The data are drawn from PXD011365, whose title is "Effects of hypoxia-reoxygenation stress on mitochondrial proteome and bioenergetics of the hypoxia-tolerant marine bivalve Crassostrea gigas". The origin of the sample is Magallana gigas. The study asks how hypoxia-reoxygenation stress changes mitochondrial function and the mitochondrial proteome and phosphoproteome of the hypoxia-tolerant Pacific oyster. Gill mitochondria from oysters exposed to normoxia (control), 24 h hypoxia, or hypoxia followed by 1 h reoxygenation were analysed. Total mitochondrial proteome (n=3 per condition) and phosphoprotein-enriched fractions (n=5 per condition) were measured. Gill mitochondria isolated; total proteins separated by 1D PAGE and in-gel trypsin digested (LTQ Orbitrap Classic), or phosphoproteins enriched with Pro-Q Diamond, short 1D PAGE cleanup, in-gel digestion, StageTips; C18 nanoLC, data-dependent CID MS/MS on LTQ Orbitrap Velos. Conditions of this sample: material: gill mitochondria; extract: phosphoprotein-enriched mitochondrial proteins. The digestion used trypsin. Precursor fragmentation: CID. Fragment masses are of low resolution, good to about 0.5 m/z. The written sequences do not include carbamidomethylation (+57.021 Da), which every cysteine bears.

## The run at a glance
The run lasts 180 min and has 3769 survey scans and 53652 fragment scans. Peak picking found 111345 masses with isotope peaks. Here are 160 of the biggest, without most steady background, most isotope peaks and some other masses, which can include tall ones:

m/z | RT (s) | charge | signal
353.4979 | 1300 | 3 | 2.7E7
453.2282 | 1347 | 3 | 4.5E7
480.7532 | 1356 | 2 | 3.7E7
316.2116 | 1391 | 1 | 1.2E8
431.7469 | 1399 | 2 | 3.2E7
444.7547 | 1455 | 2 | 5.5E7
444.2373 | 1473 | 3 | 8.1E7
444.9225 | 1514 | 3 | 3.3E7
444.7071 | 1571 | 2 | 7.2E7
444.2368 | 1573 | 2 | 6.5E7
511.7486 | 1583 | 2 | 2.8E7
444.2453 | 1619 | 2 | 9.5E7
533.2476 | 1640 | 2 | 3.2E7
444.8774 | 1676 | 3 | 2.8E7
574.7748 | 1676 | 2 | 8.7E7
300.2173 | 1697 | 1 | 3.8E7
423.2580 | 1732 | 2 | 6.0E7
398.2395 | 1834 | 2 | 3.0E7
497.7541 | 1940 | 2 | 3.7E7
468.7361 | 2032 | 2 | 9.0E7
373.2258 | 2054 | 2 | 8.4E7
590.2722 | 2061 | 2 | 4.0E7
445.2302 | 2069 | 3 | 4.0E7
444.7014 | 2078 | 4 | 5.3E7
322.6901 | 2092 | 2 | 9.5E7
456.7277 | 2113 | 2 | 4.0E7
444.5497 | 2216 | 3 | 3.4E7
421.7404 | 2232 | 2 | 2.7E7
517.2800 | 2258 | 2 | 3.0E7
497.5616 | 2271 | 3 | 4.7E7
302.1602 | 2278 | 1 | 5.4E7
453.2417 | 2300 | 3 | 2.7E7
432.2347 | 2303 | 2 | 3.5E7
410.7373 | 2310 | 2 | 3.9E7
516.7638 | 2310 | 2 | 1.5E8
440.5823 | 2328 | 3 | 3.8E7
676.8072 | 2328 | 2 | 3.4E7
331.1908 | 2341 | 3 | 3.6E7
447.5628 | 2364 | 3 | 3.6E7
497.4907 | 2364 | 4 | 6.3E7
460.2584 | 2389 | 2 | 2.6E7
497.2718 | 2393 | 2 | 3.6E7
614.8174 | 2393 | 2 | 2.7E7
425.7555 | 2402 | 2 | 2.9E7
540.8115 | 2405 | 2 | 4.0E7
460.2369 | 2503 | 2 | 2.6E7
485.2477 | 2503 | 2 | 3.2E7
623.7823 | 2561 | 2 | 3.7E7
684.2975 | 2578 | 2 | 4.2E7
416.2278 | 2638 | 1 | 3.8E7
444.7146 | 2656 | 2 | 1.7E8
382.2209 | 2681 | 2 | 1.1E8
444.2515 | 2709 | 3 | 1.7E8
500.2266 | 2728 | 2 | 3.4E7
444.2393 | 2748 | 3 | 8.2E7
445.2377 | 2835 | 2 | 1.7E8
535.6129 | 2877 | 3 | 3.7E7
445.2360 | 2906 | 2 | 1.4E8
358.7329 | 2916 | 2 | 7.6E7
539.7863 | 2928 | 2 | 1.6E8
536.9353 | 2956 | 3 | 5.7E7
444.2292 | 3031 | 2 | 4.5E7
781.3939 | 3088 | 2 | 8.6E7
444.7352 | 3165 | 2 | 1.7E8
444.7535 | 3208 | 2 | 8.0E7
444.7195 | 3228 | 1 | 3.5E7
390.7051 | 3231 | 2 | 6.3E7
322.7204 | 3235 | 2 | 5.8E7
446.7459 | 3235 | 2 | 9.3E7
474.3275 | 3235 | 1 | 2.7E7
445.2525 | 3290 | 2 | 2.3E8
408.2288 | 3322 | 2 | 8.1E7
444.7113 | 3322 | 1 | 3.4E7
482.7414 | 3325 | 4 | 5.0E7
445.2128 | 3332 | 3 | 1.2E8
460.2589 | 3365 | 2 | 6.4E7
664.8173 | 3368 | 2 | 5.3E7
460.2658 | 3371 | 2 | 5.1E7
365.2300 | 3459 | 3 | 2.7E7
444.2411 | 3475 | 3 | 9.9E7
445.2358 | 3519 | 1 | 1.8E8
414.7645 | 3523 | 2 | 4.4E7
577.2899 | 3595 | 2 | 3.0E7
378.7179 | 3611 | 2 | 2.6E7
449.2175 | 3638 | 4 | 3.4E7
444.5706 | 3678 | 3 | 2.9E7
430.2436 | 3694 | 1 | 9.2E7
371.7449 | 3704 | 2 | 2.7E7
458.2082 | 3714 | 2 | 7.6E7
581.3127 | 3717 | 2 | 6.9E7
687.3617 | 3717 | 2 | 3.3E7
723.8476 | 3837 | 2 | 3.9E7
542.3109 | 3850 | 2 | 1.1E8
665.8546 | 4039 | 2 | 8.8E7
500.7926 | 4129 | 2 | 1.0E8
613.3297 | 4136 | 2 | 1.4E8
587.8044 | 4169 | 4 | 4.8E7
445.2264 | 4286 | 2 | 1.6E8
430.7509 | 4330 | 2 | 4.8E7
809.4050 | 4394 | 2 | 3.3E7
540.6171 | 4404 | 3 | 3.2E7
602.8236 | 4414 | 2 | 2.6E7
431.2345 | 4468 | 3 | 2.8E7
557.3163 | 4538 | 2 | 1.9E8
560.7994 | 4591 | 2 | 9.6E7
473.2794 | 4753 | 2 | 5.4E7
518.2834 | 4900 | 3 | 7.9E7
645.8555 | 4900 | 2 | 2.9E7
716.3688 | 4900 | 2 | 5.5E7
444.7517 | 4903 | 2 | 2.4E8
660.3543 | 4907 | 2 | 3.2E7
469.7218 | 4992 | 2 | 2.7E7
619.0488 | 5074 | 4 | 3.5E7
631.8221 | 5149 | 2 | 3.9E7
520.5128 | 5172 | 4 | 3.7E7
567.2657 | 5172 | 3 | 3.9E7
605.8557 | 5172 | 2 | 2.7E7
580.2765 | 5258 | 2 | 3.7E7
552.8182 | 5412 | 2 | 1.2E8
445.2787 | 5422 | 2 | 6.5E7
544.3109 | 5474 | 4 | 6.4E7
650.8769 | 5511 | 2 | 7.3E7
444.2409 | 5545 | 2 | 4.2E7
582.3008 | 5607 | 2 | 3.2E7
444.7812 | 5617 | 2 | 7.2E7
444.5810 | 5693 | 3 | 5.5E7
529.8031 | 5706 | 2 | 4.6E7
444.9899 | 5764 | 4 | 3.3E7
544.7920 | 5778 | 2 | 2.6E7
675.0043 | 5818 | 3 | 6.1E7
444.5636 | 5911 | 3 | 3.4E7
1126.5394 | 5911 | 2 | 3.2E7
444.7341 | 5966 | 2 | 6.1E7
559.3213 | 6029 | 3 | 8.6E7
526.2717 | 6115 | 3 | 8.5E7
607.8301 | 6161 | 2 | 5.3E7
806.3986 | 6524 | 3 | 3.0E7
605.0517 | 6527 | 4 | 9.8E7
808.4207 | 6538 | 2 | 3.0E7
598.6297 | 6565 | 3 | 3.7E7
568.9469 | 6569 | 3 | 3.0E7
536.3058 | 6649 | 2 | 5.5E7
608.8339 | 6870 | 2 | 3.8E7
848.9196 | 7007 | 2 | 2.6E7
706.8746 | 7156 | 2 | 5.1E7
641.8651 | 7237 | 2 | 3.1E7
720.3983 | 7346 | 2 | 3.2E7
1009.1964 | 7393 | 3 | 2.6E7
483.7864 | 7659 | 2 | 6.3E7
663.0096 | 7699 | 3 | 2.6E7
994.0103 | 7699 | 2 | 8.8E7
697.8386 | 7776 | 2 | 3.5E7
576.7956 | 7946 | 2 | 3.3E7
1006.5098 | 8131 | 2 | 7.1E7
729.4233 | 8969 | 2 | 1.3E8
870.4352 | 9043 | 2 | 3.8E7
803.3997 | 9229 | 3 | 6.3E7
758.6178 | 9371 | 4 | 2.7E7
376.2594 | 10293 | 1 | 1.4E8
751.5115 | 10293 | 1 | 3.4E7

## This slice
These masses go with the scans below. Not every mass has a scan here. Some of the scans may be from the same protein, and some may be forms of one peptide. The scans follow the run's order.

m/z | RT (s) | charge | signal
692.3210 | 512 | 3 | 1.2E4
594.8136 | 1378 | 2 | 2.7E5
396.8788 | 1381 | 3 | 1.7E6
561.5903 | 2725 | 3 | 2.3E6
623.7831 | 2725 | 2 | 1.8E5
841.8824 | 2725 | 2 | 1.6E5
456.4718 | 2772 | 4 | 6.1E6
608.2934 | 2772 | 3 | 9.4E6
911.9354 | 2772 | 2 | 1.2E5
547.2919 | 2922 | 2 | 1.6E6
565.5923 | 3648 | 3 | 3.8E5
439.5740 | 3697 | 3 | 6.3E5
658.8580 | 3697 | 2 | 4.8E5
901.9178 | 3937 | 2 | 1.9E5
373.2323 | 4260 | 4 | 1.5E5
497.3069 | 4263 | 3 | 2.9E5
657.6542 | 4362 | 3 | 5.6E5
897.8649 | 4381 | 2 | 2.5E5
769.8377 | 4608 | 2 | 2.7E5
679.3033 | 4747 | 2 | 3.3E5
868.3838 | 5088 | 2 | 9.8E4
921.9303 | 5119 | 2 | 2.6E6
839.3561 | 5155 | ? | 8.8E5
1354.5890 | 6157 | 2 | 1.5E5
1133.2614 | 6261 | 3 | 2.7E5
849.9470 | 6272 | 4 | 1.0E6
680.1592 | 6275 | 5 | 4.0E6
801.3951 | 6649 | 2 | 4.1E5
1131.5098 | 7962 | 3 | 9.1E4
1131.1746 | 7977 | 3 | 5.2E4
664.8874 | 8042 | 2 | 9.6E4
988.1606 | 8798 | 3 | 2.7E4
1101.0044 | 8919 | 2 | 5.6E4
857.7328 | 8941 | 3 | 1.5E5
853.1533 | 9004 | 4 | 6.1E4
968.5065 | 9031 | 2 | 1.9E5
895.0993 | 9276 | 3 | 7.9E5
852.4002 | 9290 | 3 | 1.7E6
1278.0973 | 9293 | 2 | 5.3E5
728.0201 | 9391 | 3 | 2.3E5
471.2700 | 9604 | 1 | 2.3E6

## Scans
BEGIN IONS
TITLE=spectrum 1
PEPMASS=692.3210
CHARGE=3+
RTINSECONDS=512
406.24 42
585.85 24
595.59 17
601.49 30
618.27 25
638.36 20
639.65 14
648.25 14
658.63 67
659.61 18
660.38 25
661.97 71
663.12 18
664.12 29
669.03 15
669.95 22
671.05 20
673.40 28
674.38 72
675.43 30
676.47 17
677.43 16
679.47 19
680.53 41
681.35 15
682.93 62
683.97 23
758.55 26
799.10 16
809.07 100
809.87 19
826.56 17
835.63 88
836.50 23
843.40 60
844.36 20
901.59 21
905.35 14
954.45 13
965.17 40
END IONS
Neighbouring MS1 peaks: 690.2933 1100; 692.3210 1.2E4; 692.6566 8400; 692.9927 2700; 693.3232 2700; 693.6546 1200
Interpreted peaks: y4 = 406.24, y6 +PD = 618.27, y8 +PK = 843.40, y11++ +AQQ = 585.85, y14++ +ESE = 758.55, y15++ +T = 809.07, y17++ +GK = 901.59, b9 = 905.35, b16++ = 835.63, b19++ +SGD = 965.17, y9-NH3 = 954.45, y8 M+1 = 844.36
Putative peptide: SGEGKTESEAQQPKPDSGDK
Estimated confidence: 0.90
Other contenders: -

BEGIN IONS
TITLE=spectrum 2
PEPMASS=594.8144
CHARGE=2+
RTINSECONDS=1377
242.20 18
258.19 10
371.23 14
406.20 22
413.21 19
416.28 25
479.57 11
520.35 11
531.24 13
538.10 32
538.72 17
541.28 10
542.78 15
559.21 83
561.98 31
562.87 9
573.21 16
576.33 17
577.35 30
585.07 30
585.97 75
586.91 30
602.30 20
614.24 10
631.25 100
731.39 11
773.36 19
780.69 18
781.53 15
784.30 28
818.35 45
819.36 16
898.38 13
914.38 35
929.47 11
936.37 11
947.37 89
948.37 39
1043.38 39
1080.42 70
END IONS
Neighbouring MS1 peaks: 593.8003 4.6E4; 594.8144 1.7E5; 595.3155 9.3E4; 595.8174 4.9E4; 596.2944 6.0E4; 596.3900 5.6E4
Interpreted peaks: y3 +LQR = 416.28, y4 +D = 531.24, y5 +A = 602.30, y6 +E = 731.39, y7 +S = 818.35, y8 +E = 947.37, y9++ +K = 538.10, b2 +LK = 242.20, b3 +E = 371.23, b7 = 773.36, y8-H2O = 929.47, p-H2O++ = 585.97, y7 M+1 = 819.36, y8 M+1 = 948.37
Putative peptide: LKESEADLQR
Estimated confidence: 0.99
Other contenders: -

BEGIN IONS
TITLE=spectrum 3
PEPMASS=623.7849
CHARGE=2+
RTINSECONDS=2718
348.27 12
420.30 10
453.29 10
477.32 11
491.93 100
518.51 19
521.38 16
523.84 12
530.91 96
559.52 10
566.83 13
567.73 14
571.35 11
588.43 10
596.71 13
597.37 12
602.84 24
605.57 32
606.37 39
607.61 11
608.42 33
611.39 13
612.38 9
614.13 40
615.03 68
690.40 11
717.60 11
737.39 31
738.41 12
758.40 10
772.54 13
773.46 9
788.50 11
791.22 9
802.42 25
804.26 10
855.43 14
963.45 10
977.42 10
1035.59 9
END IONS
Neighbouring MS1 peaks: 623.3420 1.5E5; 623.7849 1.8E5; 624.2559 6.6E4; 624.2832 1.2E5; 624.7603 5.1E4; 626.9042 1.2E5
Interpreted peaks: y3 +WSK = 420.30, y4 +T = 521.38, y5 +S = 608.42, y6 +E = 737.39, y8 +PE = 963.45, y9++ +P = 530.91, y10++ +G = 559.52, p-H2O++ = 615.03, y6 M+1 = 738.41
Putative peptide: EGPPEESTWSK
Estimated confidence: 0.90
Other contenders: -

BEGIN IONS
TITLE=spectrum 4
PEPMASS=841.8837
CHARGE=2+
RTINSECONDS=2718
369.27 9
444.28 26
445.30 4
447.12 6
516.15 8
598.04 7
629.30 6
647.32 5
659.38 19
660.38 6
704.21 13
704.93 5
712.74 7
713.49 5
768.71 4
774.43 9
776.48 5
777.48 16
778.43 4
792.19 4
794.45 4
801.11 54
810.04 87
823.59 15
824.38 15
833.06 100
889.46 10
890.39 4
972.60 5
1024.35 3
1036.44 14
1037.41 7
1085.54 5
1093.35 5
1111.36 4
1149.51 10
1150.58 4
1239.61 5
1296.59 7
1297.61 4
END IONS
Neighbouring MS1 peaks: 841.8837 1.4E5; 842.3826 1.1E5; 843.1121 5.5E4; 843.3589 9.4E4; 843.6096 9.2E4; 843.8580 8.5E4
Interpreted peaks: y4 = 444.28, y6 +SK = 659.38, y7 +D = 774.43, y8 +D = 889.46, y9 +M[Oxidation] = 1036.44, y10 +L = 1149.51, y11 +F = 1296.59, y13++ +EQ = 777.48, b5 = 647.32, b6 +M[Oxidation] = 794.45, b8 +DD = 1024.35, b9 +S = 1111.36, b10 +K = 1239.61, b3-H2O = 369.27, b4-H2O = 516.15, b5-H2O = 629.30, b6-H2O = 776.48, b9-H2O = 1093.35, p-H2O++ = 833.06, y6 M+1 = 660.38, y8 M+1 = 890.39, y9 M+1 = 1037.41, y10 M+1 = 1150.58, y11 M+1 = 1297.61
Putative peptide: EEQFLM[Oxidation]DDSKPAEK
Estimated confidence: 0.99
Other contenders: -

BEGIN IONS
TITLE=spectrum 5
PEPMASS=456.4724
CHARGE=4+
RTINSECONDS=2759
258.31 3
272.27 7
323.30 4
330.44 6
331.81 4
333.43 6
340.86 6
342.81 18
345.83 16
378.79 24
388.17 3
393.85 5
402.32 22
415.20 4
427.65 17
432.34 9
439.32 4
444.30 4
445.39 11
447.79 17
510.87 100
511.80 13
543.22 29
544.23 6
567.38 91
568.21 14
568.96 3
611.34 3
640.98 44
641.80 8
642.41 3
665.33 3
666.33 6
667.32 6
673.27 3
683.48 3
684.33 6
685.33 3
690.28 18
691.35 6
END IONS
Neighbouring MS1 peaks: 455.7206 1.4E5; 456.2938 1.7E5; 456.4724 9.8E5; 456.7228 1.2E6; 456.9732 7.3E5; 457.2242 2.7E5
Interpreted peaks: y4 = 444.30, y8++ = 445.39, y9++ +M = 510.87, y10++ +L = 567.38, y11++ +F = 640.98, y11+++ = 427.65, b3 +REE = 415.20, b4 +Q = 543.22, b5++ +F = 345.83, b6++ +L = 402.32, b5-NH3 = 673.27, y10+++ or y7-H2O++ = 378.79, b5 or b11++ = 690.28, b4 M+1 = 544.23
Putative peptide: REEQFLMDDSKPAEK
Estimated confidence: 0.99
Other contenders: -

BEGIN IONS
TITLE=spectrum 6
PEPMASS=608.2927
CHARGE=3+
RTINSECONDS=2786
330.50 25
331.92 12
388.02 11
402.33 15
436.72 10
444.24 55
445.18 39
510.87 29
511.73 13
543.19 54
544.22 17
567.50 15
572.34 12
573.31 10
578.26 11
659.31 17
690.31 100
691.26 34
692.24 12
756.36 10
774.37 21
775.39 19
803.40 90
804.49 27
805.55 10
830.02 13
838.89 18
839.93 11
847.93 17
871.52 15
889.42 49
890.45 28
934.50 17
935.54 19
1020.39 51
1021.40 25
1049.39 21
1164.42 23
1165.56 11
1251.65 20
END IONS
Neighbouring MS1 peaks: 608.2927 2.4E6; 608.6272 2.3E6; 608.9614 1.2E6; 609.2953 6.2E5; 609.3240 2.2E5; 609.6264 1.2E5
The same neutral mass as scan 5, at another charge and at about the same time. Shared peaks include scan 5's b4, b6++, y4, y9++ and y10++.
Interpreted peaks: y4 = 444.24, y5 +K = 572.34, y6 +S = 659.31, y7++ +D = 388.02, y8 +D = 889.42, y9 +M = 1020.39, y9++ = 510.87, y10++ +L = 567.50, b4 = 543.19, b6 +FL = 803.40, b6++ = 402.33, b7 +M = 934.50, b8 +D = 1049.39, b9 +D = 1164.42, b10 +S = 1251.65, b14++ = 838.89, y7-H2O = 756.36, b14-H2O++ = 830.02, b5 or b11++ = 690.31, y7 or b13++ = 774.37, b4 M+1 = 544.22, b6 M+1 = 804.49, y8 M+1 = 890.45, y9 M+1 = 1021.40, b9 M+1 = 1165.56
Putative peptide: REEQFLMDDSKPAEK
Estimated confidence: 0.99
Other contenders: -

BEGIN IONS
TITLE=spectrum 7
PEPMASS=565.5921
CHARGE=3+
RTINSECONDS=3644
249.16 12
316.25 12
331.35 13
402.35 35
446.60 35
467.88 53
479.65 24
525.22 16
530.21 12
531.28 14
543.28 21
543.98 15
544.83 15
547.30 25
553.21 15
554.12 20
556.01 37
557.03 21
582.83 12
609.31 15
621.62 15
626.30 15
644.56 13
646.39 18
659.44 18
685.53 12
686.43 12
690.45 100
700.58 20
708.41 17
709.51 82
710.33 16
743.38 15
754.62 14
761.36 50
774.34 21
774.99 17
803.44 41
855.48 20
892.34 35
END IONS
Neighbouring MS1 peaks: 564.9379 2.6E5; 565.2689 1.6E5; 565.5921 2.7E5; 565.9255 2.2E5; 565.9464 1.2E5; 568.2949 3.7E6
Compared with scan 6, the neutral mass is about 128.10 Da lighter. Shared peaks include scan 6's b4, b6 and b6++. Shifted by that mass, divided by the ion's charge: that scan's b14++ to 774.34 (b13++ here), y4 to 316.25 (y3 here), y6 to 531.28 (y5 here), y8 to 761.36 (y7 here), y9 to 892.34 (y8 here).
Interpreted peaks: y3 +PAE = 316.25, y5 +SK = 531.28, y6 +D = 646.39, y7 +D = 761.36, y8 +M = 892.34, y8++ = 446.60, b4 = 543.28, b6 +FL = 803.44, b6++ = 402.35, b7++ +M = 467.88, b9++ +DD = 582.83, b10++ +S = 626.30, b13++ +KPA = 774.34, y7-H2O = 743.38, b8++ or b4-H2O = 525.22, b11++ or b5 = 690.45
Putative peptide: REEQFLMDDSKPAE
Estimated confidence: 0.99
Other contenders: -

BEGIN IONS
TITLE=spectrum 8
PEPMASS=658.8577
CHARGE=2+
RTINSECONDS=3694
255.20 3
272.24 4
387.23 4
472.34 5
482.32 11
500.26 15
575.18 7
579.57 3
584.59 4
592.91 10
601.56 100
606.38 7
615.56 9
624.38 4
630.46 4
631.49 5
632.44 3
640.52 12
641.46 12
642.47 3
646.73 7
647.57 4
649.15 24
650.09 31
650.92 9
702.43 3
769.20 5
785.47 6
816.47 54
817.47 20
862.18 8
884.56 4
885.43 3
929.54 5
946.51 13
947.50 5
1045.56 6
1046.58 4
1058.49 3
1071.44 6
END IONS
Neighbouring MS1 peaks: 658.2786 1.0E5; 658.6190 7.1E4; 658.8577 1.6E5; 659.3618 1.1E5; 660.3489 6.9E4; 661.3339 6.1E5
Interpreted peaks: y6 = 631.49, y7 +A = 702.43, y9 +PF = 946.51, y10 +V = 1045.56, y11++ +R = 601.56, b7 = 785.47, b8 +V = 884.56, y9-NH3 = 929.54, b2-NH3 = 255.20, p-H2O++ = 650.09, y9 M+1 = 947.50, y10 M+1 = 1046.58
Putative peptide: DRVPFAVVGSNR
Estimated confidence: 0.99
Other contenders: -

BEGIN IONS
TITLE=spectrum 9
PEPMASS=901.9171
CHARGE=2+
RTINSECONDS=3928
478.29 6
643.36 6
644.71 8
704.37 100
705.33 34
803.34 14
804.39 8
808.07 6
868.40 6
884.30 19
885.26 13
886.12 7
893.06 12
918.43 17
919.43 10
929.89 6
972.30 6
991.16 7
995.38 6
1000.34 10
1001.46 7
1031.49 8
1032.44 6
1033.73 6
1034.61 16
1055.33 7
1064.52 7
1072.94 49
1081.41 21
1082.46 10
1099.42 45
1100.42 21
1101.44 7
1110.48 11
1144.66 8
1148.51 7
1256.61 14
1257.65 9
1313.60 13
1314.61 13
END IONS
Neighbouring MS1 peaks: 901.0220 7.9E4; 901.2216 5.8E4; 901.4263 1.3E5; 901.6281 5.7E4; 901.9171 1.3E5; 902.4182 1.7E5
Interpreted peaks: y4 = 478.29, y6 +PE = 704.37, y7 +V = 803.34, y8 +D = 918.43, y9 +L = 1031.49, y11 +PQ = 1256.61, y12 +G = 1313.60, b10 = 1000.34, b11 +V = 1099.42, b9-NH3 = 868.40, b11-H2O = 1081.41, a10 = 972.30, p-H2O++ = 893.06, y6 M+1 = 705.33, y7 M+1 = 804.39, y8 M+1 = 919.43, b10 M+1 = 1001.46, y9 M+1 = 1032.44, b11 M+1 = 1100.42, y11 M+1 = 1257.65, y12 M+1 = 1314.61
Putative peptide: SGTDEGPQLDVPETETK
Estimated confidence: 0.99
Other contenders: -

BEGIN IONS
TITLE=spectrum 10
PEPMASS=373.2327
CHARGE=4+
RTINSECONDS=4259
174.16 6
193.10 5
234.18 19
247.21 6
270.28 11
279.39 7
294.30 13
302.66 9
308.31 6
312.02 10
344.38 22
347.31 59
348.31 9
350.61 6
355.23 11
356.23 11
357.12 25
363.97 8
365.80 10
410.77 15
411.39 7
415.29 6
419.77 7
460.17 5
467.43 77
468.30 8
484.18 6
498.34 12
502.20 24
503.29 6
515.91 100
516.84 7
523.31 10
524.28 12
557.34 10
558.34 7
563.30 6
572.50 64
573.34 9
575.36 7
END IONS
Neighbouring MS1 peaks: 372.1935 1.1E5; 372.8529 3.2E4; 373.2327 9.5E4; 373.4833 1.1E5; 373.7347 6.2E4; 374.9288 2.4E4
Interpreted peaks: y2 +SK = 234.18, y3 +I = 347.31, y5 +PL = 557.34, b7++ = 410.77, b8++ +I = 467.43, b8+++ = 312.02, b9++ +P = 515.91, b9+++ = 344.38, b10++ +L = 572.50, b5-H2O = 575.36
Putative peptide: LHDKVNIIPLISK
Estimated confidence: 0.99
Other contenders: -

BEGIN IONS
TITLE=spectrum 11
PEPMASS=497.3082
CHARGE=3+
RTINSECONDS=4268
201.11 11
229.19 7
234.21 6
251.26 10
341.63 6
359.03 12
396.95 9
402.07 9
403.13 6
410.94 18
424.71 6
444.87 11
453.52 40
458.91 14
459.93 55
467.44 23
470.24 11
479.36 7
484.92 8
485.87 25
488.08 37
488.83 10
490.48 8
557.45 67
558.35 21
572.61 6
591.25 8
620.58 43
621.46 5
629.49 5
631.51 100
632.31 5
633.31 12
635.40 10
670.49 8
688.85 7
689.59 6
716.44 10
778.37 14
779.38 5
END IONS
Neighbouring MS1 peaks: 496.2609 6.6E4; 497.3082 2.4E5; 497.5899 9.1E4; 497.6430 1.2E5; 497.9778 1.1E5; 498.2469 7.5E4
The same neutral mass as scan 10, at another charge and at about the same time. The peaks in common include that scan's b7++, b8++, b10++, y2 and y5.
Interpreted peaks: y2 +SK = 234.21, y5 +PLI = 557.45, y6 +I = 670.49, y11++ = 620.58, y12++ +H = 688.85, y12+++ = 459.93, b2 +LH = 251.26, b7++ = 410.94, b8++ +I = 467.44, b10++ +PL = 572.61, b7-H2O++ = 402.07, y5 M+1 = 558.35
Putative peptide: LHDKVNIIPLISK
Estimated confidence: 0.99
Other contenders: -

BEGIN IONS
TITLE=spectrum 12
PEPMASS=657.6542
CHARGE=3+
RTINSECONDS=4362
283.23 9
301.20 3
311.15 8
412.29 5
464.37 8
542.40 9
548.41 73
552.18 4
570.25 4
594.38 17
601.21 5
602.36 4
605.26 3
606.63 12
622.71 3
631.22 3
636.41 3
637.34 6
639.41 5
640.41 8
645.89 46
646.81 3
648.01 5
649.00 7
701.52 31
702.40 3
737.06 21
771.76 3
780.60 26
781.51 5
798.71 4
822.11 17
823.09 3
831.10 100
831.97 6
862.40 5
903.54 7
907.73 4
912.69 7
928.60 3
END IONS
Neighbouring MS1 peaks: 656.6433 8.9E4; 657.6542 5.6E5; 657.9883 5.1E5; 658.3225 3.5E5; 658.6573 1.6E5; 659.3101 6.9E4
Interpreted peaks: y5 = 601.21, y8++ +PND = 464.37, y10++ +PY = 594.38, y12++ +TI = 701.52, y13++ +A = 737.06, y14++ +S = 780.60, y15++ +T = 831.10, b2 +FY = 311.15, b3 +T = 412.29, b5 +SA = 570.25, y15-H2O++ = 822.11, y15-H2O+++ = 548.41, b5-H2O = 552.18, a2 = 283.23, a5 = 542.40
Putative peptide: FYTSATIPYPNDPDNKK
Estimated confidence: 0.99
Other contenders: -

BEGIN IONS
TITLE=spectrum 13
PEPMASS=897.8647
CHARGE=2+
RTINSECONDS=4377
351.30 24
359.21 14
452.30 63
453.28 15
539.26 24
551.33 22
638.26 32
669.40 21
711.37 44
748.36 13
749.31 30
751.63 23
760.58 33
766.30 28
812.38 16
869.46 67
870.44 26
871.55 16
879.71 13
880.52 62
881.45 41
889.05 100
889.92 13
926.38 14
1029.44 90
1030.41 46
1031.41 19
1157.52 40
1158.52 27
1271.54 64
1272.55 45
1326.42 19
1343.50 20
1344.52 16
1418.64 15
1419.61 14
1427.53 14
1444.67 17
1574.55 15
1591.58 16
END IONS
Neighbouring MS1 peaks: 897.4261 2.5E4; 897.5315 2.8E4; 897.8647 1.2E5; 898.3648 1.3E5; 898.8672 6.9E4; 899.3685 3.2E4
Interpreted peaks: y3 +FGK = 351.30, y4 +T = 452.30, y5 +V = 551.33, y6 +C = 711.37, y7 +T = 812.38, y8 +G = 869.46, y9 +C = 1029.44, y10 +Q = 1157.52, y11 +N = 1271.54, y12 +F = 1418.64, y13++ +T = 760.58, b5 = 638.26, b6 +Q = 766.30, b7 +C = 926.38, b11 = 1343.50, b12 +T = 1444.67, b13 +F = 1591.58, b3-H2O = 359.21, b6-H2O = 748.36, b6-NH3 = 749.31, b11-NH3 = 1326.42, b12-NH3 = 1427.53, b13-NH3 = 1574.55, p-H2O++ = 889.05, y4 M+1 = 453.28, y8 M+1 = 870.44, y9 M+1 = 1030.41, y10 M+1 = 1158.52, y11 M+1 = 1272.55, b11 M+1 = 1344.52, y12 M+1 = 1419.61
Putative peptide: CDTFNQCGTCVTFGK
Estimated confidence: 0.99
Other contenders: -

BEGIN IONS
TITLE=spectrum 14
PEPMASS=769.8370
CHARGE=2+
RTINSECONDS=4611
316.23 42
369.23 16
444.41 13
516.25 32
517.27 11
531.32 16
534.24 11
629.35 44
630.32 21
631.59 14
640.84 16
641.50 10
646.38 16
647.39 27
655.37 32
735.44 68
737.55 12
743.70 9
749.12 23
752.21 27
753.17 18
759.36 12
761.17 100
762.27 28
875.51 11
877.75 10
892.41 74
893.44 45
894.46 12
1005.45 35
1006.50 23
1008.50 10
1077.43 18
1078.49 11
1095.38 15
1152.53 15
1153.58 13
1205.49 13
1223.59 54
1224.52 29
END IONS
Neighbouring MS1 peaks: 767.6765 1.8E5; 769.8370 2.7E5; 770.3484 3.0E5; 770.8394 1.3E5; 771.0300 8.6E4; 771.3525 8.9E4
Against scan 7, the neutral mass is about 156.10 Da lighter. Recurring here: scan 7's y3, y5, y6 and y8. Shifted by that mass: scan 7's b6 to 647.39 (b5 here).
Interpreted peaks: y3 +PAE = 316.23, y4 +K = 444.41, y5 +S = 531.32, y6 +D = 646.38, y8 +MD = 892.41, y9 +L = 1005.45, y10 +F = 1152.53, y11++ +Q = 640.84, b4 = 534.24, b5 +L = 647.39, b8 +MDD = 1008.50, b9 +S = 1095.38, b10 +K = 1223.59, b3-H2O = 369.23, b4-H2O = 516.25, b5-H2O = 629.35, b9-H2O = 1077.43, b10-H2O = 1205.49, p-H2O++ = 761.17, y9 M+1 = 1006.50, y10 M+1 = 1153.58, b10 M+1 = 1224.52
Putative peptide: EEQFLMDDSKPAE
Estimated confidence: 0.99
Other contenders: -

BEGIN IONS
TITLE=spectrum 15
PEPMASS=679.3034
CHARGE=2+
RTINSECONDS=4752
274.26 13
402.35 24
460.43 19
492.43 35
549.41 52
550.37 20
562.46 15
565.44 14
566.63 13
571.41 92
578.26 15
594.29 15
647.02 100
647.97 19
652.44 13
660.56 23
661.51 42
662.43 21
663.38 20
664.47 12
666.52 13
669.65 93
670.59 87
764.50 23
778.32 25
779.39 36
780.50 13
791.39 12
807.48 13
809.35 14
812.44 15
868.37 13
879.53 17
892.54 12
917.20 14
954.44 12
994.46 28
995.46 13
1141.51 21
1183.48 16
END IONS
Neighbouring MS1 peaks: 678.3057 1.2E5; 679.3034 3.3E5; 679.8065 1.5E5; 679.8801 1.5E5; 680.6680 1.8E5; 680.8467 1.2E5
Interpreted peaks: y2 +VR = 274.26, y3 +Q = 402.35, y4 +F = 549.41, y6 +SQ = 764.50, y7 +D = 879.53, y8 +D = 994.46, y9 +F = 1141.51, y9++ = 571.41, b5 = 594.29, b7 +SQ = 809.35, b10 +FQV = 1183.48, y9-H2O++ = 562.46, b7-H2O = 791.39, y4 M+1 = 550.37, y8 M+1 = 995.46
Putative peptide: SEFDDSQFQVR
Estimated confidence: 0.99
Other contenders: -

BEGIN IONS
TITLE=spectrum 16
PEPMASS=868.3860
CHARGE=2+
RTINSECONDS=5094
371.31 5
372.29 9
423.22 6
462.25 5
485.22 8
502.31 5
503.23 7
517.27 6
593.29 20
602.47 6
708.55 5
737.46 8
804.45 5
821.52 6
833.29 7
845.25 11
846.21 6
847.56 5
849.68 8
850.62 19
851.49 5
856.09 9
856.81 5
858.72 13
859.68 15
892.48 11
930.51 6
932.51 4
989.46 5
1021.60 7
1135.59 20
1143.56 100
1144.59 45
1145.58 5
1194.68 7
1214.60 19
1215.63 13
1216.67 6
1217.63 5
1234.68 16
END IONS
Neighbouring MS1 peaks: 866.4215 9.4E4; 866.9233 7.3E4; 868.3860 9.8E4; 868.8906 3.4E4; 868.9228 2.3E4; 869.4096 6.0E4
Interpreted peaks: y8 = 892.48, y9 +P = 989.46, y11 +PG = 1143.56, y12 +A = 1214.60, y14++ +CV = 737.46, b3 +MMC = 423.22, b5 or y5 = 593.29, p-H2O++ = 859.68, y11 M+1 = 1144.59, y12 M+1 = 1215.63
Putative peptide: MMCVAPGPIADTEGMR
Estimated confidence: 0.99
Other contenders: -

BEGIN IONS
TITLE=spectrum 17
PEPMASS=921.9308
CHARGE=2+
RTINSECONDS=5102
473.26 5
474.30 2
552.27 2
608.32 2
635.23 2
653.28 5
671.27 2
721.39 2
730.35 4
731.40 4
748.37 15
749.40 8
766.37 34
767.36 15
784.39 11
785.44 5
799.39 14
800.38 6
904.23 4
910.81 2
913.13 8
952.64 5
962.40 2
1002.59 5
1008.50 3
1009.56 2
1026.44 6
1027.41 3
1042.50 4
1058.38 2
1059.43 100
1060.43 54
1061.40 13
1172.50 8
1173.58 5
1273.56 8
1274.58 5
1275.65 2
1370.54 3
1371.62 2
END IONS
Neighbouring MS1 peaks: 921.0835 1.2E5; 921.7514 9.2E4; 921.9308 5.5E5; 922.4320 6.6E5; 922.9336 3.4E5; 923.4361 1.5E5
Interpreted peaks: y4 = 473.26, y7 +PND = 799.39, y8 +Y = 962.40, y9 +P = 1059.43, y10 +I = 1172.50, y11 +T = 1273.56, b6 = 671.27, b7 +I = 784.39, b12 = 1370.54, y9-NH3 = 1042.50, b5-H2O = 552.27, b6-H2O = 653.28, b7-H2O = 766.37, b9-H2O = 1026.44, p-H2O++ = 913.13, y4 M+1 = 474.30, b7-H2O M+1 = 767.36, b7 M+1 = 785.44, y7 M+1 = 800.38, b9-H2O M+1 = 1027.41, y9 M+1 = 1060.43, y10 M+1 = 1173.58, y11 M+1 = 1274.58, b12 M+1 = 1371.62
Putative peptide: FYTSATIPYPNDPDNK
Estimated confidence: 0.90
Other contenders: -

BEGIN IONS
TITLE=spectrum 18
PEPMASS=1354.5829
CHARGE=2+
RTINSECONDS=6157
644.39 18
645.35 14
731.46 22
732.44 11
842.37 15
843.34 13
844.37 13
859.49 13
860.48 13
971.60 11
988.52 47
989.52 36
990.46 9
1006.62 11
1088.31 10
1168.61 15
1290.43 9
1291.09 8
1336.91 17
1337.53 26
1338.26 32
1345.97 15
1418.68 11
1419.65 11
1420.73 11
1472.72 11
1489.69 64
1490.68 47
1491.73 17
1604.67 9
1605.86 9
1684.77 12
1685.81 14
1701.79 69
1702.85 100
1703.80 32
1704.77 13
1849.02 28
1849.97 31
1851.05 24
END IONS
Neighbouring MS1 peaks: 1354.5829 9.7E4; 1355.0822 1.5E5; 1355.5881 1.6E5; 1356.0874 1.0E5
Interpreted peaks: y6 = 644.39, y7 +S = 731.46, y8 +K = 859.49, y9 +E = 988.52, y13 = 1418.68, y14 +A = 1489.69, y15 +D = 1604.67, y16 +P = 1701.79, y17 +F = 1849.02, y18++ +Y = 1006.62, y19++ +Y = 1088.31, b6 = 860.48, y9-NH3 = 971.60, y14-NH3 = 1472.72, y16-NH3 = 1684.77, b6-H2O = 842.37, b14-H2O = 1702.85, b10 or y22++ = 1290.43, p-H2O++ = 1345.97, y7 M+1 = 732.44, y9 M+1 = 989.52, y13 M+1 = 1419.65, y14 M+1 = 1490.68, y15 M+1 = 1605.86, y16-NH3 M+1 = 1685.81, b14-H2O M+1 = 1703.80, y17 M+1 = 1849.97
Putative peptide: EMLCYYFPDASNNDEKSPVSEGR
Estimated confidence: 0.99
Other contenders: -

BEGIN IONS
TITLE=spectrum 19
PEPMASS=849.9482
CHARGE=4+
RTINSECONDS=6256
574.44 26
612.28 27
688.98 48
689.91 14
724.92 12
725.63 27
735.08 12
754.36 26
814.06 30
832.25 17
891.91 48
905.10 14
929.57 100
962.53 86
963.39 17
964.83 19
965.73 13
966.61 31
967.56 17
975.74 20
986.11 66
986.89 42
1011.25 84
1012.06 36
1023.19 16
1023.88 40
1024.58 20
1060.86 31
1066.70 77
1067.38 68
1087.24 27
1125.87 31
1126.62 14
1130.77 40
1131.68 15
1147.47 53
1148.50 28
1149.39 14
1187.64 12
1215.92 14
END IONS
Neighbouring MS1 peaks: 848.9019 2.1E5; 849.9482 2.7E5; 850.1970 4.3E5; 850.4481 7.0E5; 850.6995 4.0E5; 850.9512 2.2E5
Interpreted peaks: y5 = 735.08, y9 = 1147.47, y9++ = 574.44, y11++ +TK = 688.98, y16++ = 966.61, y17++ +L = 1023.19, y19++ +GA = 1087.24, y20++ +S = 1130.77, y20+++ = 754.36, y26+++ = 962.53, y27+++ +A = 986.11, y28+++ +L = 1023.88, y29+++ +E = 1066.70, b6 = 612.28, b10 = 1024.58, b18++ = 905.10, b20++ +PD = 1011.25, b22++ +TK = 1125.87, b28+++ = 975.74, y6-H2O or b17-H2O++ = 832.25, y22++ or b24-H2O++ = 1215.92, y9 M+1 = 1148.50
Putative peptide: AKELAVLNQGLSGALTNKPDTKPTVDFDYYK
Estimated confidence: 0.99
Other contenders: -

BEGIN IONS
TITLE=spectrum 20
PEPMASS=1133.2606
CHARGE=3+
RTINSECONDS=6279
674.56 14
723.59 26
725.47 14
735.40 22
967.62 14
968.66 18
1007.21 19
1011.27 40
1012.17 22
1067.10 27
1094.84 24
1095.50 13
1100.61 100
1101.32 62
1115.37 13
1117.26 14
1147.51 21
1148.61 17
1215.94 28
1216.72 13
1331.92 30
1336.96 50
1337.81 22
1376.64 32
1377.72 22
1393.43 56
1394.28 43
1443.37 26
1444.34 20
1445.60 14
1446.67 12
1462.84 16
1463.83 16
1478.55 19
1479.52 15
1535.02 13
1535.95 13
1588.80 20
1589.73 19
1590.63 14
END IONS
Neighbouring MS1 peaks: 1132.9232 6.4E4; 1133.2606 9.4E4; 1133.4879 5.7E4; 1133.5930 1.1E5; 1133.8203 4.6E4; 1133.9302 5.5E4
Interpreted peaks: y5 = 735.40, y9 = 1147.51, y11 +TK = 1376.64, y13 +PD = 1588.80, y24++ = 1336.96, y25++ +L = 1393.43, y27++ +AV = 1478.55, y28++ +L = 1535.02, b7 = 725.47, b9 +NQ = 967.62, b20++ = 1011.27, b20+++ = 674.56, b26++ = 1331.92, b28++ +FD = 1462.84, y22++ or b24-H2O++ = 1215.94, y9 M+1 = 1148.61, y11 M+1 = 1377.72, y13 M+1 = 1589.73
Putative peptide: AKELAVLNQGLSGALTNKPDTKPTVDFDYYK via the M+1 peak
Estimated confidence: 0.80
Other contenders: AKELAVLNQGLSGALTN[Deamidated]KPDTKPTVDFDYYK (confidence 0.05)
The extra dalton could be deamidation or an isotope peak.

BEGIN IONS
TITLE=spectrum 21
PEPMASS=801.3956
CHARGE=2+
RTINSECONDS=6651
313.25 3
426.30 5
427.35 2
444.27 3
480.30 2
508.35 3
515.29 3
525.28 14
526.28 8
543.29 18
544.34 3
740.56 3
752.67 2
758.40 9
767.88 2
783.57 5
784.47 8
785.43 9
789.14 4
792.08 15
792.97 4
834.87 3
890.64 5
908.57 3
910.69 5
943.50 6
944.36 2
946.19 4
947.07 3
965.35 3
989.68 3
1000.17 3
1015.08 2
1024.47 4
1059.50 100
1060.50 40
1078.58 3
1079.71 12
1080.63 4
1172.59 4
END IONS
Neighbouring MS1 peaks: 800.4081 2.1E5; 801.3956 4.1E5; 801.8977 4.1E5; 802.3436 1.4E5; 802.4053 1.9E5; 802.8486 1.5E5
Interpreted peaks: y6 = 758.40, y9 +PGF = 1059.50, y10 +L = 1172.59, b5 = 543.29, b10 = 1078.58, b5-H2O = 525.28, a5 = 515.29, p-H2O++ = 792.08, b5 M+1 = 544.34, y9 M+1 = 1060.50
Putative peptide: VDNTLPGFAYDYVK
Estimated confidence: 0.90
Other contenders: -

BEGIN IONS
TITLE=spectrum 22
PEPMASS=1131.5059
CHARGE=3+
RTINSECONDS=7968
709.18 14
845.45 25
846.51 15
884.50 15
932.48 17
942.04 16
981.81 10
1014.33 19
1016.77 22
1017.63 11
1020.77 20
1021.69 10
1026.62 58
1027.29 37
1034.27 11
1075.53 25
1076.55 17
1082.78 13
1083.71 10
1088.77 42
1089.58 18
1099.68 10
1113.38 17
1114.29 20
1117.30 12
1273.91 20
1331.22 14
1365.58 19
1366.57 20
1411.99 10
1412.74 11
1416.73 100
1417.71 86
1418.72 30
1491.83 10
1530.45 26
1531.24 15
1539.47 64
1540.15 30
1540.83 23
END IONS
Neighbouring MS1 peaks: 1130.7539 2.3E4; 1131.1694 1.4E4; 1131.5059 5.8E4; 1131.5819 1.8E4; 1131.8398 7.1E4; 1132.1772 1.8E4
Interpreted peaks: y9 = 932.48, y13 = 1365.58, y21++ = 1117.30, y24++ +SVQ = 1273.91, y26++ +YL = 1411.99, y29++ +PSA = 1539.47, y29+++ = 1027.29, y30+++ +W = 1088.77, b19++ or b10-H2O = 1014.33, y13 M+1 = 1366.57
Putative peptide: GAWPSAYLSVQHVIDCGN[Deamidated]AGSCEGGDDVGVWK
Estimated confidence: 0.30
Other contenders: GAWPSAYLSVQHVIDCGNAGSCEGGDDVGVWK via the M+1 peak (confidence 0.30); GAWPSAYLSVQ[Deamidated]HVIDCGNAGSCEGGDDVGVWK (confidence 0.20)

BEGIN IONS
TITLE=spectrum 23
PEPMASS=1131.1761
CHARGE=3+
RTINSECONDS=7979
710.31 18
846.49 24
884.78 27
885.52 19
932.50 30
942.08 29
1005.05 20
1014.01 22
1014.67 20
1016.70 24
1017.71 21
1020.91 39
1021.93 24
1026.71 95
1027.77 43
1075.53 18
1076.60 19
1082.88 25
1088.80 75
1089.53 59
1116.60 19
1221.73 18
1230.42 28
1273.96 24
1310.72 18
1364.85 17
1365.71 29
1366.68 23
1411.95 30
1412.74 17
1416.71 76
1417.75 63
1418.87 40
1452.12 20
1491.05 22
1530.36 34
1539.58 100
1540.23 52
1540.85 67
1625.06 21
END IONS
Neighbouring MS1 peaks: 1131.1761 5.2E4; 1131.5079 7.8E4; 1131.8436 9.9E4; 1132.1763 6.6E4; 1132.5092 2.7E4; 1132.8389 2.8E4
Interpreted peaks: y9 = 932.50, y13 = 1365.71, y18++ = 942.08, y21++ +HVI = 1116.60, y24++ +SVQ = 1273.96, y26++ +YL = 1411.95, y28++ +SA = 1491.05, y29++ +P = 1539.58, y29+++ = 1026.71, y30+++ +W = 1088.80, b8 = 846.49, b15 = 1625.06, b19++ = 1014.01, b28++ = 1452.12, b30++ +GV = 1530.36, b19-H2O++ = 1005.05, y17++ or b16-NH3++ = 884.78, y23++ or b23++ = 1230.42, y13 M+1 = 1366.68
Putative peptide: GAWPSAYLSVQHVIDCGNAGSCEGGDDVGVWK
Estimated confidence: 0.90
Other contenders: -

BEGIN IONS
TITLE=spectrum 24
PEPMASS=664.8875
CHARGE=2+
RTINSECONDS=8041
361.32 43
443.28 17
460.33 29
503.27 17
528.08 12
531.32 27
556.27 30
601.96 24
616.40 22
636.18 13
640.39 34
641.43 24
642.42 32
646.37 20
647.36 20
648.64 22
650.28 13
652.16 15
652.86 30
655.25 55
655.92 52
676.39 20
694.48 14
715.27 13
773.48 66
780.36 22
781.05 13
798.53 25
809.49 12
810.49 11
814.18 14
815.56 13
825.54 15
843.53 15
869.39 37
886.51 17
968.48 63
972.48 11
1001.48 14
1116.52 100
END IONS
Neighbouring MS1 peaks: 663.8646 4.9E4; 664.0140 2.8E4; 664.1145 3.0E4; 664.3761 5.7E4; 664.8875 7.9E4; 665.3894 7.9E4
Interpreted peaks: y3 +TLK = 361.32, y4 +V = 460.33, y5 +A = 531.32, y7 +LE = 773.48, y8 +L = 886.51, y9 +D = 1001.48, y10 +D = 1116.52, b5 = 556.27, b7 +LE = 798.53, b8 +A = 869.39, b9 +V = 968.48, b7-H2O = 780.36, b4 or y4-NH3 = 443.28, p-H2O++ = 655.92
Putative peptide: VIDDLLEAVTLK
Estimated confidence: 0.99
Other contenders: -

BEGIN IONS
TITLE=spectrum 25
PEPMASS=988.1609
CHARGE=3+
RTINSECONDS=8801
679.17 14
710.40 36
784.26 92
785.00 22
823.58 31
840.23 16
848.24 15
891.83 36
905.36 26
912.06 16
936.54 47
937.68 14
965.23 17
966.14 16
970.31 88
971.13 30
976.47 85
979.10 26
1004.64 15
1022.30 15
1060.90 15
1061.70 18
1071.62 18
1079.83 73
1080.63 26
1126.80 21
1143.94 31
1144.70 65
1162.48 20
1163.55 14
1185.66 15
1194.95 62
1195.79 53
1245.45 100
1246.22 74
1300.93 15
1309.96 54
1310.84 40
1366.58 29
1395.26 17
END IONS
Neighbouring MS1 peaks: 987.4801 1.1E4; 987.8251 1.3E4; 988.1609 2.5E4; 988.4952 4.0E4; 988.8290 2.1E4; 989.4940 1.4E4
Interpreted peaks: y6 = 710.40, y7 +L = 823.58, y8 +I = 936.54, y11++ +KEY = 679.17, y13++ +PL = 784.26, y14++ +Q = 848.24, y15++ +S = 891.83, y16++ +F = 965.23, y17++ +N = 1022.30, y18++ +D = 1079.83, y19++ +E = 1143.94, y20++ +T = 1194.95, y21++ +T = 1245.45, y22++ +E = 1309.96, y23++ +I = 1366.58, b19++ = 1126.80, y20-H2O++ = 1185.66, b10-H2O = 1162.48, b17-H2O++ = 1004.64, y8 M+1 = 937.68, b10-H2O M+1 = 1163.55
Putative peptide: ETIETTEDNFSQPLKEYILYTDAIK via the M+1 peak
Estimated confidence: 0.85
Other contenders: ETIETTEDNFSQ[Deamidated]PLKEYILYTDAIK (confidence 0.05); ETIETTEDN[Deamidated]FSQPLKEYILYTDAIK (confidence 0.05)
The extra dalton could be deamidation or an isotope peak.

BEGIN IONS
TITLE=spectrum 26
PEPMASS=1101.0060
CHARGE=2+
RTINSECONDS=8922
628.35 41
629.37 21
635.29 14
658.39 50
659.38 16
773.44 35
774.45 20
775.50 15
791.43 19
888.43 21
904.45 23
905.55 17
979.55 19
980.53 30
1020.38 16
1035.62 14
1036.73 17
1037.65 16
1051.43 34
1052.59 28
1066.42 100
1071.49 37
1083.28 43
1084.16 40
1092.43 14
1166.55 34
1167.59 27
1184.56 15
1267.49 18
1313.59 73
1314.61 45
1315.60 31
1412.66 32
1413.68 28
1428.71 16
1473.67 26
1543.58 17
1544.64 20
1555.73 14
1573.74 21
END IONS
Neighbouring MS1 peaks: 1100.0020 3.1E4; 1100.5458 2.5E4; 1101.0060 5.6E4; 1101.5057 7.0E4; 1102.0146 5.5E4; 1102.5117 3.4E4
Interpreted peaks: y6 = 658.39, y7 +D = 773.44, y8 +M = 904.45, y9 +F = 1051.43, y10 +D = 1166.55, y11 +F = 1313.59, y12 +V = 1412.66, y16++ = 980.53, b7 = 888.43, b11 = 1428.71, b12 +D = 1543.58, b8 or y17-H2O++ = 1035.62, y6 M+1 = 659.38, y7 M+1 = 774.45, y8 M+1 = 905.55, y9 M+1 = 1052.59, y10 M+1 = 1167.59, y11 M+1 = 1314.61, y12 M+1 = 1413.68, b12 M+1 = 1544.64
Putative peptide: LQQCCVVFDFMDPVSDLK
Estimated confidence: 0.90
Other contenders: -

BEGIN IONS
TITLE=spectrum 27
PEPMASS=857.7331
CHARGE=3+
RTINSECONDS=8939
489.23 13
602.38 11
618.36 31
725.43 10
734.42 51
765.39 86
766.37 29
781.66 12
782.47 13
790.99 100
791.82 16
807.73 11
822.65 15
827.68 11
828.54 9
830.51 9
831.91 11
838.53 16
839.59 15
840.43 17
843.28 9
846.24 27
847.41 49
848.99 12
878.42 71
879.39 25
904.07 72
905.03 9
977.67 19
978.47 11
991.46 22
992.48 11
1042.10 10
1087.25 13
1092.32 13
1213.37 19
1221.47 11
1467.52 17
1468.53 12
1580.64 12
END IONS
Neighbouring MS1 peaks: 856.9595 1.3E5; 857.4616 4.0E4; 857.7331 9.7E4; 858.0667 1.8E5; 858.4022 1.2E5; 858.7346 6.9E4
Interpreted peaks: y4 = 489.23, y5 +E = 618.36, y6 +F = 765.39, y7 +I = 878.42, y8 +I = 991.46, b10 = 1092.32, b11 +E = 1221.47, b13 +MD = 1467.52, b13++ = 734.42, b14 +L = 1580.64, b14++ = 790.99, b15++ +I = 847.41, b16++ +I = 904.07, b17++ +F = 977.67, b18++ +E = 1042.10, b21++ +NDL = 1213.37, b13-H2O++ = 725.43, b15-H2O++ = 838.53, b11-H2O++ or b6 = 602.38, y6 M+1 = 766.37, y7 M+1 = 879.39, y8 M+1 = 992.48, b13 M+1 = 1468.53
Putative peptide: ISQSGEDM[Oxidation]VEEMDLIIFENDLK
Estimated confidence: 0.85
Other contenders: -

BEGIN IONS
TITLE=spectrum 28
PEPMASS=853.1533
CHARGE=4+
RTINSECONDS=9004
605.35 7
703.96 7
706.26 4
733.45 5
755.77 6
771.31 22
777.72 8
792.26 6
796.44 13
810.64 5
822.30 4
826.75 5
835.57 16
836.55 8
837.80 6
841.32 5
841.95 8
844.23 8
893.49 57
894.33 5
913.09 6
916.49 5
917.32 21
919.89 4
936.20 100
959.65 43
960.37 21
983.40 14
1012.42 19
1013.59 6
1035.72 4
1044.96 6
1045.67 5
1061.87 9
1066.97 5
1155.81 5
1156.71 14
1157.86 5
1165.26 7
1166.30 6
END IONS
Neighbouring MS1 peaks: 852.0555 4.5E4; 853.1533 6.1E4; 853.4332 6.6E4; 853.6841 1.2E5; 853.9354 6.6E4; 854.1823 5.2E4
Interpreted peaks: nothing assigned
Putative peptide: not identified

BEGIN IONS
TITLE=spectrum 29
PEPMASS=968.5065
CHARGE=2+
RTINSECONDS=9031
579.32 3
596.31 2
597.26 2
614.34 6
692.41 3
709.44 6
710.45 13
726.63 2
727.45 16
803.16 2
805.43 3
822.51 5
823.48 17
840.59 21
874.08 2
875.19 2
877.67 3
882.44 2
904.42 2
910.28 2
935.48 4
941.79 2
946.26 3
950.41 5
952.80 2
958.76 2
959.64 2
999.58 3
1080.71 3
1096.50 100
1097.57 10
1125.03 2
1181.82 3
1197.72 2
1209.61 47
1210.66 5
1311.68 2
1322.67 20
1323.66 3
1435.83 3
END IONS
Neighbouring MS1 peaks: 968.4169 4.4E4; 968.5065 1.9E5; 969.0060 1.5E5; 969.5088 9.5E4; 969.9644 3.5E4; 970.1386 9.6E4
Interpreted peaks: y8 = 999.58, y9 +P = 1096.50, y10 +I = 1209.61, y11 +I = 1322.67, y12 +L = 1435.83, b6 = 614.34, b7 +I = 727.45, b8 +I = 840.59, b12 = 1311.68, b6-H2O = 596.31, b6-NH3 = 597.26, b7-H2O = 709.44, b7-NH3 = 710.45, b8-H2O = 822.51, b8-NH3 = 823.48, y9 M+1 = 1097.57, y10 M+1 = 1210.66, y11 M+1 = 1323.66
Putative peptide: NLADSLIIPFQVEDYAK
Estimated confidence: 0.90
Other contenders: -

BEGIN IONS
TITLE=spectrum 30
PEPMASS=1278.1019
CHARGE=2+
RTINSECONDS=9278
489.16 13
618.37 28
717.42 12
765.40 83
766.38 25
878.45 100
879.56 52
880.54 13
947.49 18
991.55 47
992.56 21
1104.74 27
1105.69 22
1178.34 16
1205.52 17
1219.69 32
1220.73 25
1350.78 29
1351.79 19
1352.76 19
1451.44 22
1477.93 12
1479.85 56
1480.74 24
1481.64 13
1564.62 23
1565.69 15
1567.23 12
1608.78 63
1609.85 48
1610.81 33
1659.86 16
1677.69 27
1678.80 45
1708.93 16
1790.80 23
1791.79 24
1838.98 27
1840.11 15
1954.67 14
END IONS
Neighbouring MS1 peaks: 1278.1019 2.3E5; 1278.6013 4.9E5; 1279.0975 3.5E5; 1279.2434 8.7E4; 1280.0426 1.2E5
Relative to scan 27, the neutral mass is about 15.99 Da lighter. Recurring here: scan 27's y4, y5, y6, y7 and y8. Moved by the same mass: that scan's b11 to 1205.52, b13 to 1451.44, b14 to 1564.62.
Interpreted peaks: y4 = 489.16, y5 +E = 618.37, y6 +F = 765.40, y7 +I = 878.45, y8 +I = 991.55, y9 +L = 1104.74, y10 +D = 1219.69, y11 +M = 1350.78, y12 +E = 1479.85, y13 +E = 1608.78, y15 +MV = 1838.98, y20++ = 1178.34, b7 = 717.42, b9 +MV = 947.49, b11 +EE = 1205.52, b13 +MD = 1451.44, b14 +L = 1564.62, b15 +I = 1677.69, b16 +I = 1790.80, b15-H2O = 1659.86, y6 M+1 = 766.38, y7 M+1 = 879.56, y8 M+1 = 992.56, y9 M+1 = 1105.69, y10 M+1 = 1220.73, y11 M+1 = 1351.79, y12 M+1 = 1480.74, b14 M+1 = 1565.69, y13 M+1 = 1609.85, b16 M+1 = 1791.79, y15 M+1 = 1840.11
Putative peptide: ISQSGEDMVEEMDLIIFENDLK
Estimated confidence: 0.99
Other contenders: -

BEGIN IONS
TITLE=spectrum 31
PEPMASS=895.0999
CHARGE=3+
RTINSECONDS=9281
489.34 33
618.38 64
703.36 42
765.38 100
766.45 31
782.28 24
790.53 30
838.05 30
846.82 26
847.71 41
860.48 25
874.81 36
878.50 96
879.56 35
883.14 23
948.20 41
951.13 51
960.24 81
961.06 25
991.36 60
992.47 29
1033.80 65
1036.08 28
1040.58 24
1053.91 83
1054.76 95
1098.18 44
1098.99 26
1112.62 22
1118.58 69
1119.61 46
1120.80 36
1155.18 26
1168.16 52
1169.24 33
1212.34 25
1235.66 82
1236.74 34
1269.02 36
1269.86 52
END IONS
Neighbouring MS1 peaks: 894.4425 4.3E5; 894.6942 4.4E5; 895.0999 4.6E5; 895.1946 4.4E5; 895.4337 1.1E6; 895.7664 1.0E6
Compared with scan 30, the neutral mass is about 128.09 Da heavier. The peaks in common include scan 30's y4, y5, y6 and y7.
Interpreted peaks: y4 = 489.34, y5 +E = 618.38, y6 +F = 765.38, y7 +I = 878.50, b14++ = 790.53, b15++ +L = 846.82, b17++ +II = 960.24, b18++ +F = 1033.80, b19++ +E = 1098.18, b20++ +N = 1155.18, b22++ +DL = 1269.02, y7-H2O = 860.48, b15-H2O++ = 838.05, b21++ or y21-H2O++ = 1212.34, y6 M+1 = 766.45, y7 M+1 = 879.56
Putative peptide: KISQSGEDMVEEMDLIIFENDLK
Estimated confidence: 0.90
Other contenders: -

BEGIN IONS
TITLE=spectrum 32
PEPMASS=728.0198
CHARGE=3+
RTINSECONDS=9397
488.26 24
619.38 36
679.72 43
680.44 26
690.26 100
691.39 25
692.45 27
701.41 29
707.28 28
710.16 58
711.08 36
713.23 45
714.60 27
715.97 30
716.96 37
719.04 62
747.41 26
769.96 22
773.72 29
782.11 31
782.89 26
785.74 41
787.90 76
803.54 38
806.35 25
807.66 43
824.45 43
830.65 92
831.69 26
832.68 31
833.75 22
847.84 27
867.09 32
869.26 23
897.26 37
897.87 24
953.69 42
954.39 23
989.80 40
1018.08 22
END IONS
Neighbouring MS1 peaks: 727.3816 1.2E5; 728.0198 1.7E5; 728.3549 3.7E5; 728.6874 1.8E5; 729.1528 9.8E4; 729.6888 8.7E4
Interpreted peaks: y4 = 488.26, y5 +M = 619.38, y7 +LA = 803.54, y12++ = 679.72, b7 = 824.45, b15++ = 847.84, b16++ +V = 897.26, b17++ +L = 954.39, b7-H2O = 806.35, y6 or b12++ = 690.26
Putative peptide: VDDETTYSPEELLAMVLEK
Estimated confidence: 0.90
Other contenders: -

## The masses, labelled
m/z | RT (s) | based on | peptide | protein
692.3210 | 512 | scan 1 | SGEGKTESEAQQPKPDSGDK | Hypoxia up-regulated protein 1 (K1QBF7)
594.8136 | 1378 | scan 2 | LKESEADLQR | Septin-7 (K1PCA0)
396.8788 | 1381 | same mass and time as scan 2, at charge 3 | LKESEADLQR | Septin-7 (K1PCA0)
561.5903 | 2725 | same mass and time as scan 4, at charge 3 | EEQFLM[Oxidation]DDSKPAEK | ATP synthase subunit d, mitochondrial (A0A8W8MI88)
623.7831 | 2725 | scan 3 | EGPPEESTWSK | Hypoxia up-regulated protein 1 (K1QBF7)
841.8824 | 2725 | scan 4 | EEQFLM[Oxidation]DDSKPAEK | ATP synthase subunit d, mitochondrial (A0A8W8MI88)
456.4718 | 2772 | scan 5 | REEQFLMDDSKPAEK | ATP synthase subunit d, mitochondrial (A0A8W8MI88)
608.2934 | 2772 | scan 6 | REEQFLMDDSKPAEK | ATP synthase subunit d, mitochondrial (A0A8W8MI88)
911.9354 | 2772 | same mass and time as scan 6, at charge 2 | REEQFLMDDSKPAEK | ATP synthase subunit d, mitochondrial (A0A8W8MI88)
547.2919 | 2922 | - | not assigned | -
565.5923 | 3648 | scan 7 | REEQFLMDDSKPAE | ATP synthase subunit d, mitochondrial (A0A8W8MI88)
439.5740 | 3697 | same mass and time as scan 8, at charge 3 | DRVPFAVVGSNR | Septin-7 (K1PCA0)
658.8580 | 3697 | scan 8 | DRVPFAVVGSNR | Septin-7 (K1PCA0)
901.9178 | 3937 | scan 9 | SGTDEGPQLDVPETETK | Hypoxia up-regulated protein 1 (K1QBF7)
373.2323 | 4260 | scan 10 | LHDKVNIIPLISK | Septin-7 (K1PCA0)
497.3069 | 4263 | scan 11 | LHDKVNIIPLISK | Septin-7 (K1PCA0)
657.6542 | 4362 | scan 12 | FYTSATIPYPNDPDNKK | ATP synthase subunit d, mitochondrial (A0A8W8MI88)
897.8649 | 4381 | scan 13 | CDTFNQCGTCVTFGK | cathepsin X (A0A8W8K2C9)
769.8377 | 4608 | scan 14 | EEQFLMDDSKPAE | ATP synthase subunit d, mitochondrial (A0A8W8MI88)
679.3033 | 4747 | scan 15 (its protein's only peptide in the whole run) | SEFDDSQFQVR | PX domain-containing protein (A0A8W8L105) (rests on one peptide)
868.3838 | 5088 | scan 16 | MMCVAPGPIADTEGMR | Peroxisomal 2,4-dienoyl-CoA reductase [(3E)-enoyl-CoA-producing] (A0A8W8KJ19)
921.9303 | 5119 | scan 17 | FYTSATIPYPNDPDNK | ATP synthase subunit d, mitochondrial (A0A8W8MI88)
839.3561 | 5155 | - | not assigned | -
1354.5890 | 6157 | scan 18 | EMLCYYFPDASNNDEKSPVSEGR | ATP synthase subunit d, mitochondrial (A0A8W8MI88)
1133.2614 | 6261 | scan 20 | AKELAVLNQGLSGALTNKPDTKPTVDFDYYK via the M+1 peak (uncertain) | ATP synthase subunit d, mitochondrial (A0A8W8MI88)
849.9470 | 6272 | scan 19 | AKELAVLNQGLSGALTNKPDTKPTVDFDYYK | ATP synthase subunit d, mitochondrial (A0A8W8MI88)
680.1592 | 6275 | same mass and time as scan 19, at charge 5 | AKELAVLNQGLSGALTNKPDTKPTVDFDYYK | ATP synthase subunit d, mitochondrial (A0A8W8MI88)
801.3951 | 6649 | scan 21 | VDNTLPGFAYDYVK | Programmed cell death protein 10 dimerisation domain-containing protein (A0A8W8IU18)
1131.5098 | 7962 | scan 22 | GAWPSAYLSVQHVIDCGN[Deamidated]AGSCEGGDDVGVWK (modification uncertain) | cathepsin X (A0A8W8K2C9)
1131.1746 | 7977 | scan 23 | GAWPSAYLSVQHVIDCGNAGSCEGGDDVGVWK | cathepsin X (A0A8W8K2C9)
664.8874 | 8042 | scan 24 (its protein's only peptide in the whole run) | VIDDLLEAVTLK | ABC transporter domain-containing protein (A0A8W8LT64) (rests on one peptide)
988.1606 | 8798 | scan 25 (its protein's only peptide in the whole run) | ETIETTEDNFSQPLKEYILYTDAIK via the M+1 peak | PX domain-containing protein (A0A8W8L105) (rests on one peptide)
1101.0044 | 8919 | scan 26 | LQQCCVVFDFMDPVSDLK | Serine/threonine protein phosphatase 2A regulatory subunit (A0A8W8HV33)
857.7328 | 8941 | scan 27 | ISQSGEDM[Oxidation]VEEMDLIIFENDLK | ATP synthase subunit d, mitochondrial (A0A8W8MI88)
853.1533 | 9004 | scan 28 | not assigned | -
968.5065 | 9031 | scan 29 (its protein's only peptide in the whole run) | NLADSLIIPFQVEDYAK | glutamate carboxypeptidase II (A0A8W8I1X3) (rests on one peptide)
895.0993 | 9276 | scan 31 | KISQSGEDMVEEMDLIIFENDLK | ATP synthase subunit d, mitochondrial (A0A8W8MI88)
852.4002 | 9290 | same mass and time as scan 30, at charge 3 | ISQSGEDMVEEMDLIIFENDLK | ATP synthase subunit d, mitochondrial (A0A8W8MI88)
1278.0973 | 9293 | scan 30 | ISQSGEDMVEEMDLIIFENDLK | ATP synthase subunit d, mitochondrial (A0A8W8MI88)
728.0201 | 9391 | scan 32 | VDDETTYSPEELLAMVLEK | Hypoxia up-regulated protein 1 (K1QBF7)
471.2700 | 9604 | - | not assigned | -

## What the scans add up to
- Scans 1, 3, 9 and 32: 4 peptides of Hypoxia up-regulated protein 1 (CGI_10027129, K1QBF7, Magallana gigas). These scans cover residues 142-160, 568-578, 614-633 and 951-967 of its 1022 residues.
- Scans 2, 8, 10 and 11: 3 peptides of Septin-7 (CGI_10003886, K1PCA0, Magallana gigas). These scans cover residues 337-349, 396-407 and 524-533 of its 624 residues.
- Scans 4, 5, 6, 7, 12, 14, 17, 18, 19, 20, 27, 30 and 31: 10 peptides of ATP synthase subunit d, mitochondrial (A0A8W8MI88, Magallana gigas). These scans cover residues 34-64, 79-95, 120-142, 158-180 and 231-245 of its 245 residues.
- Scans 13, 22 and 23: 2 peptides of cathepsin X (A0A8W8K2C9, Magallana gigas). These scans cover residues 609-640 and 662-676 of its 807 residues.
- Scans 15 and 25: 2 peptides of PX domain-containing protein (A0A8W8L105, Magallana gigas). These scans cover residues 103-113 and 298-322 of its 500 residues.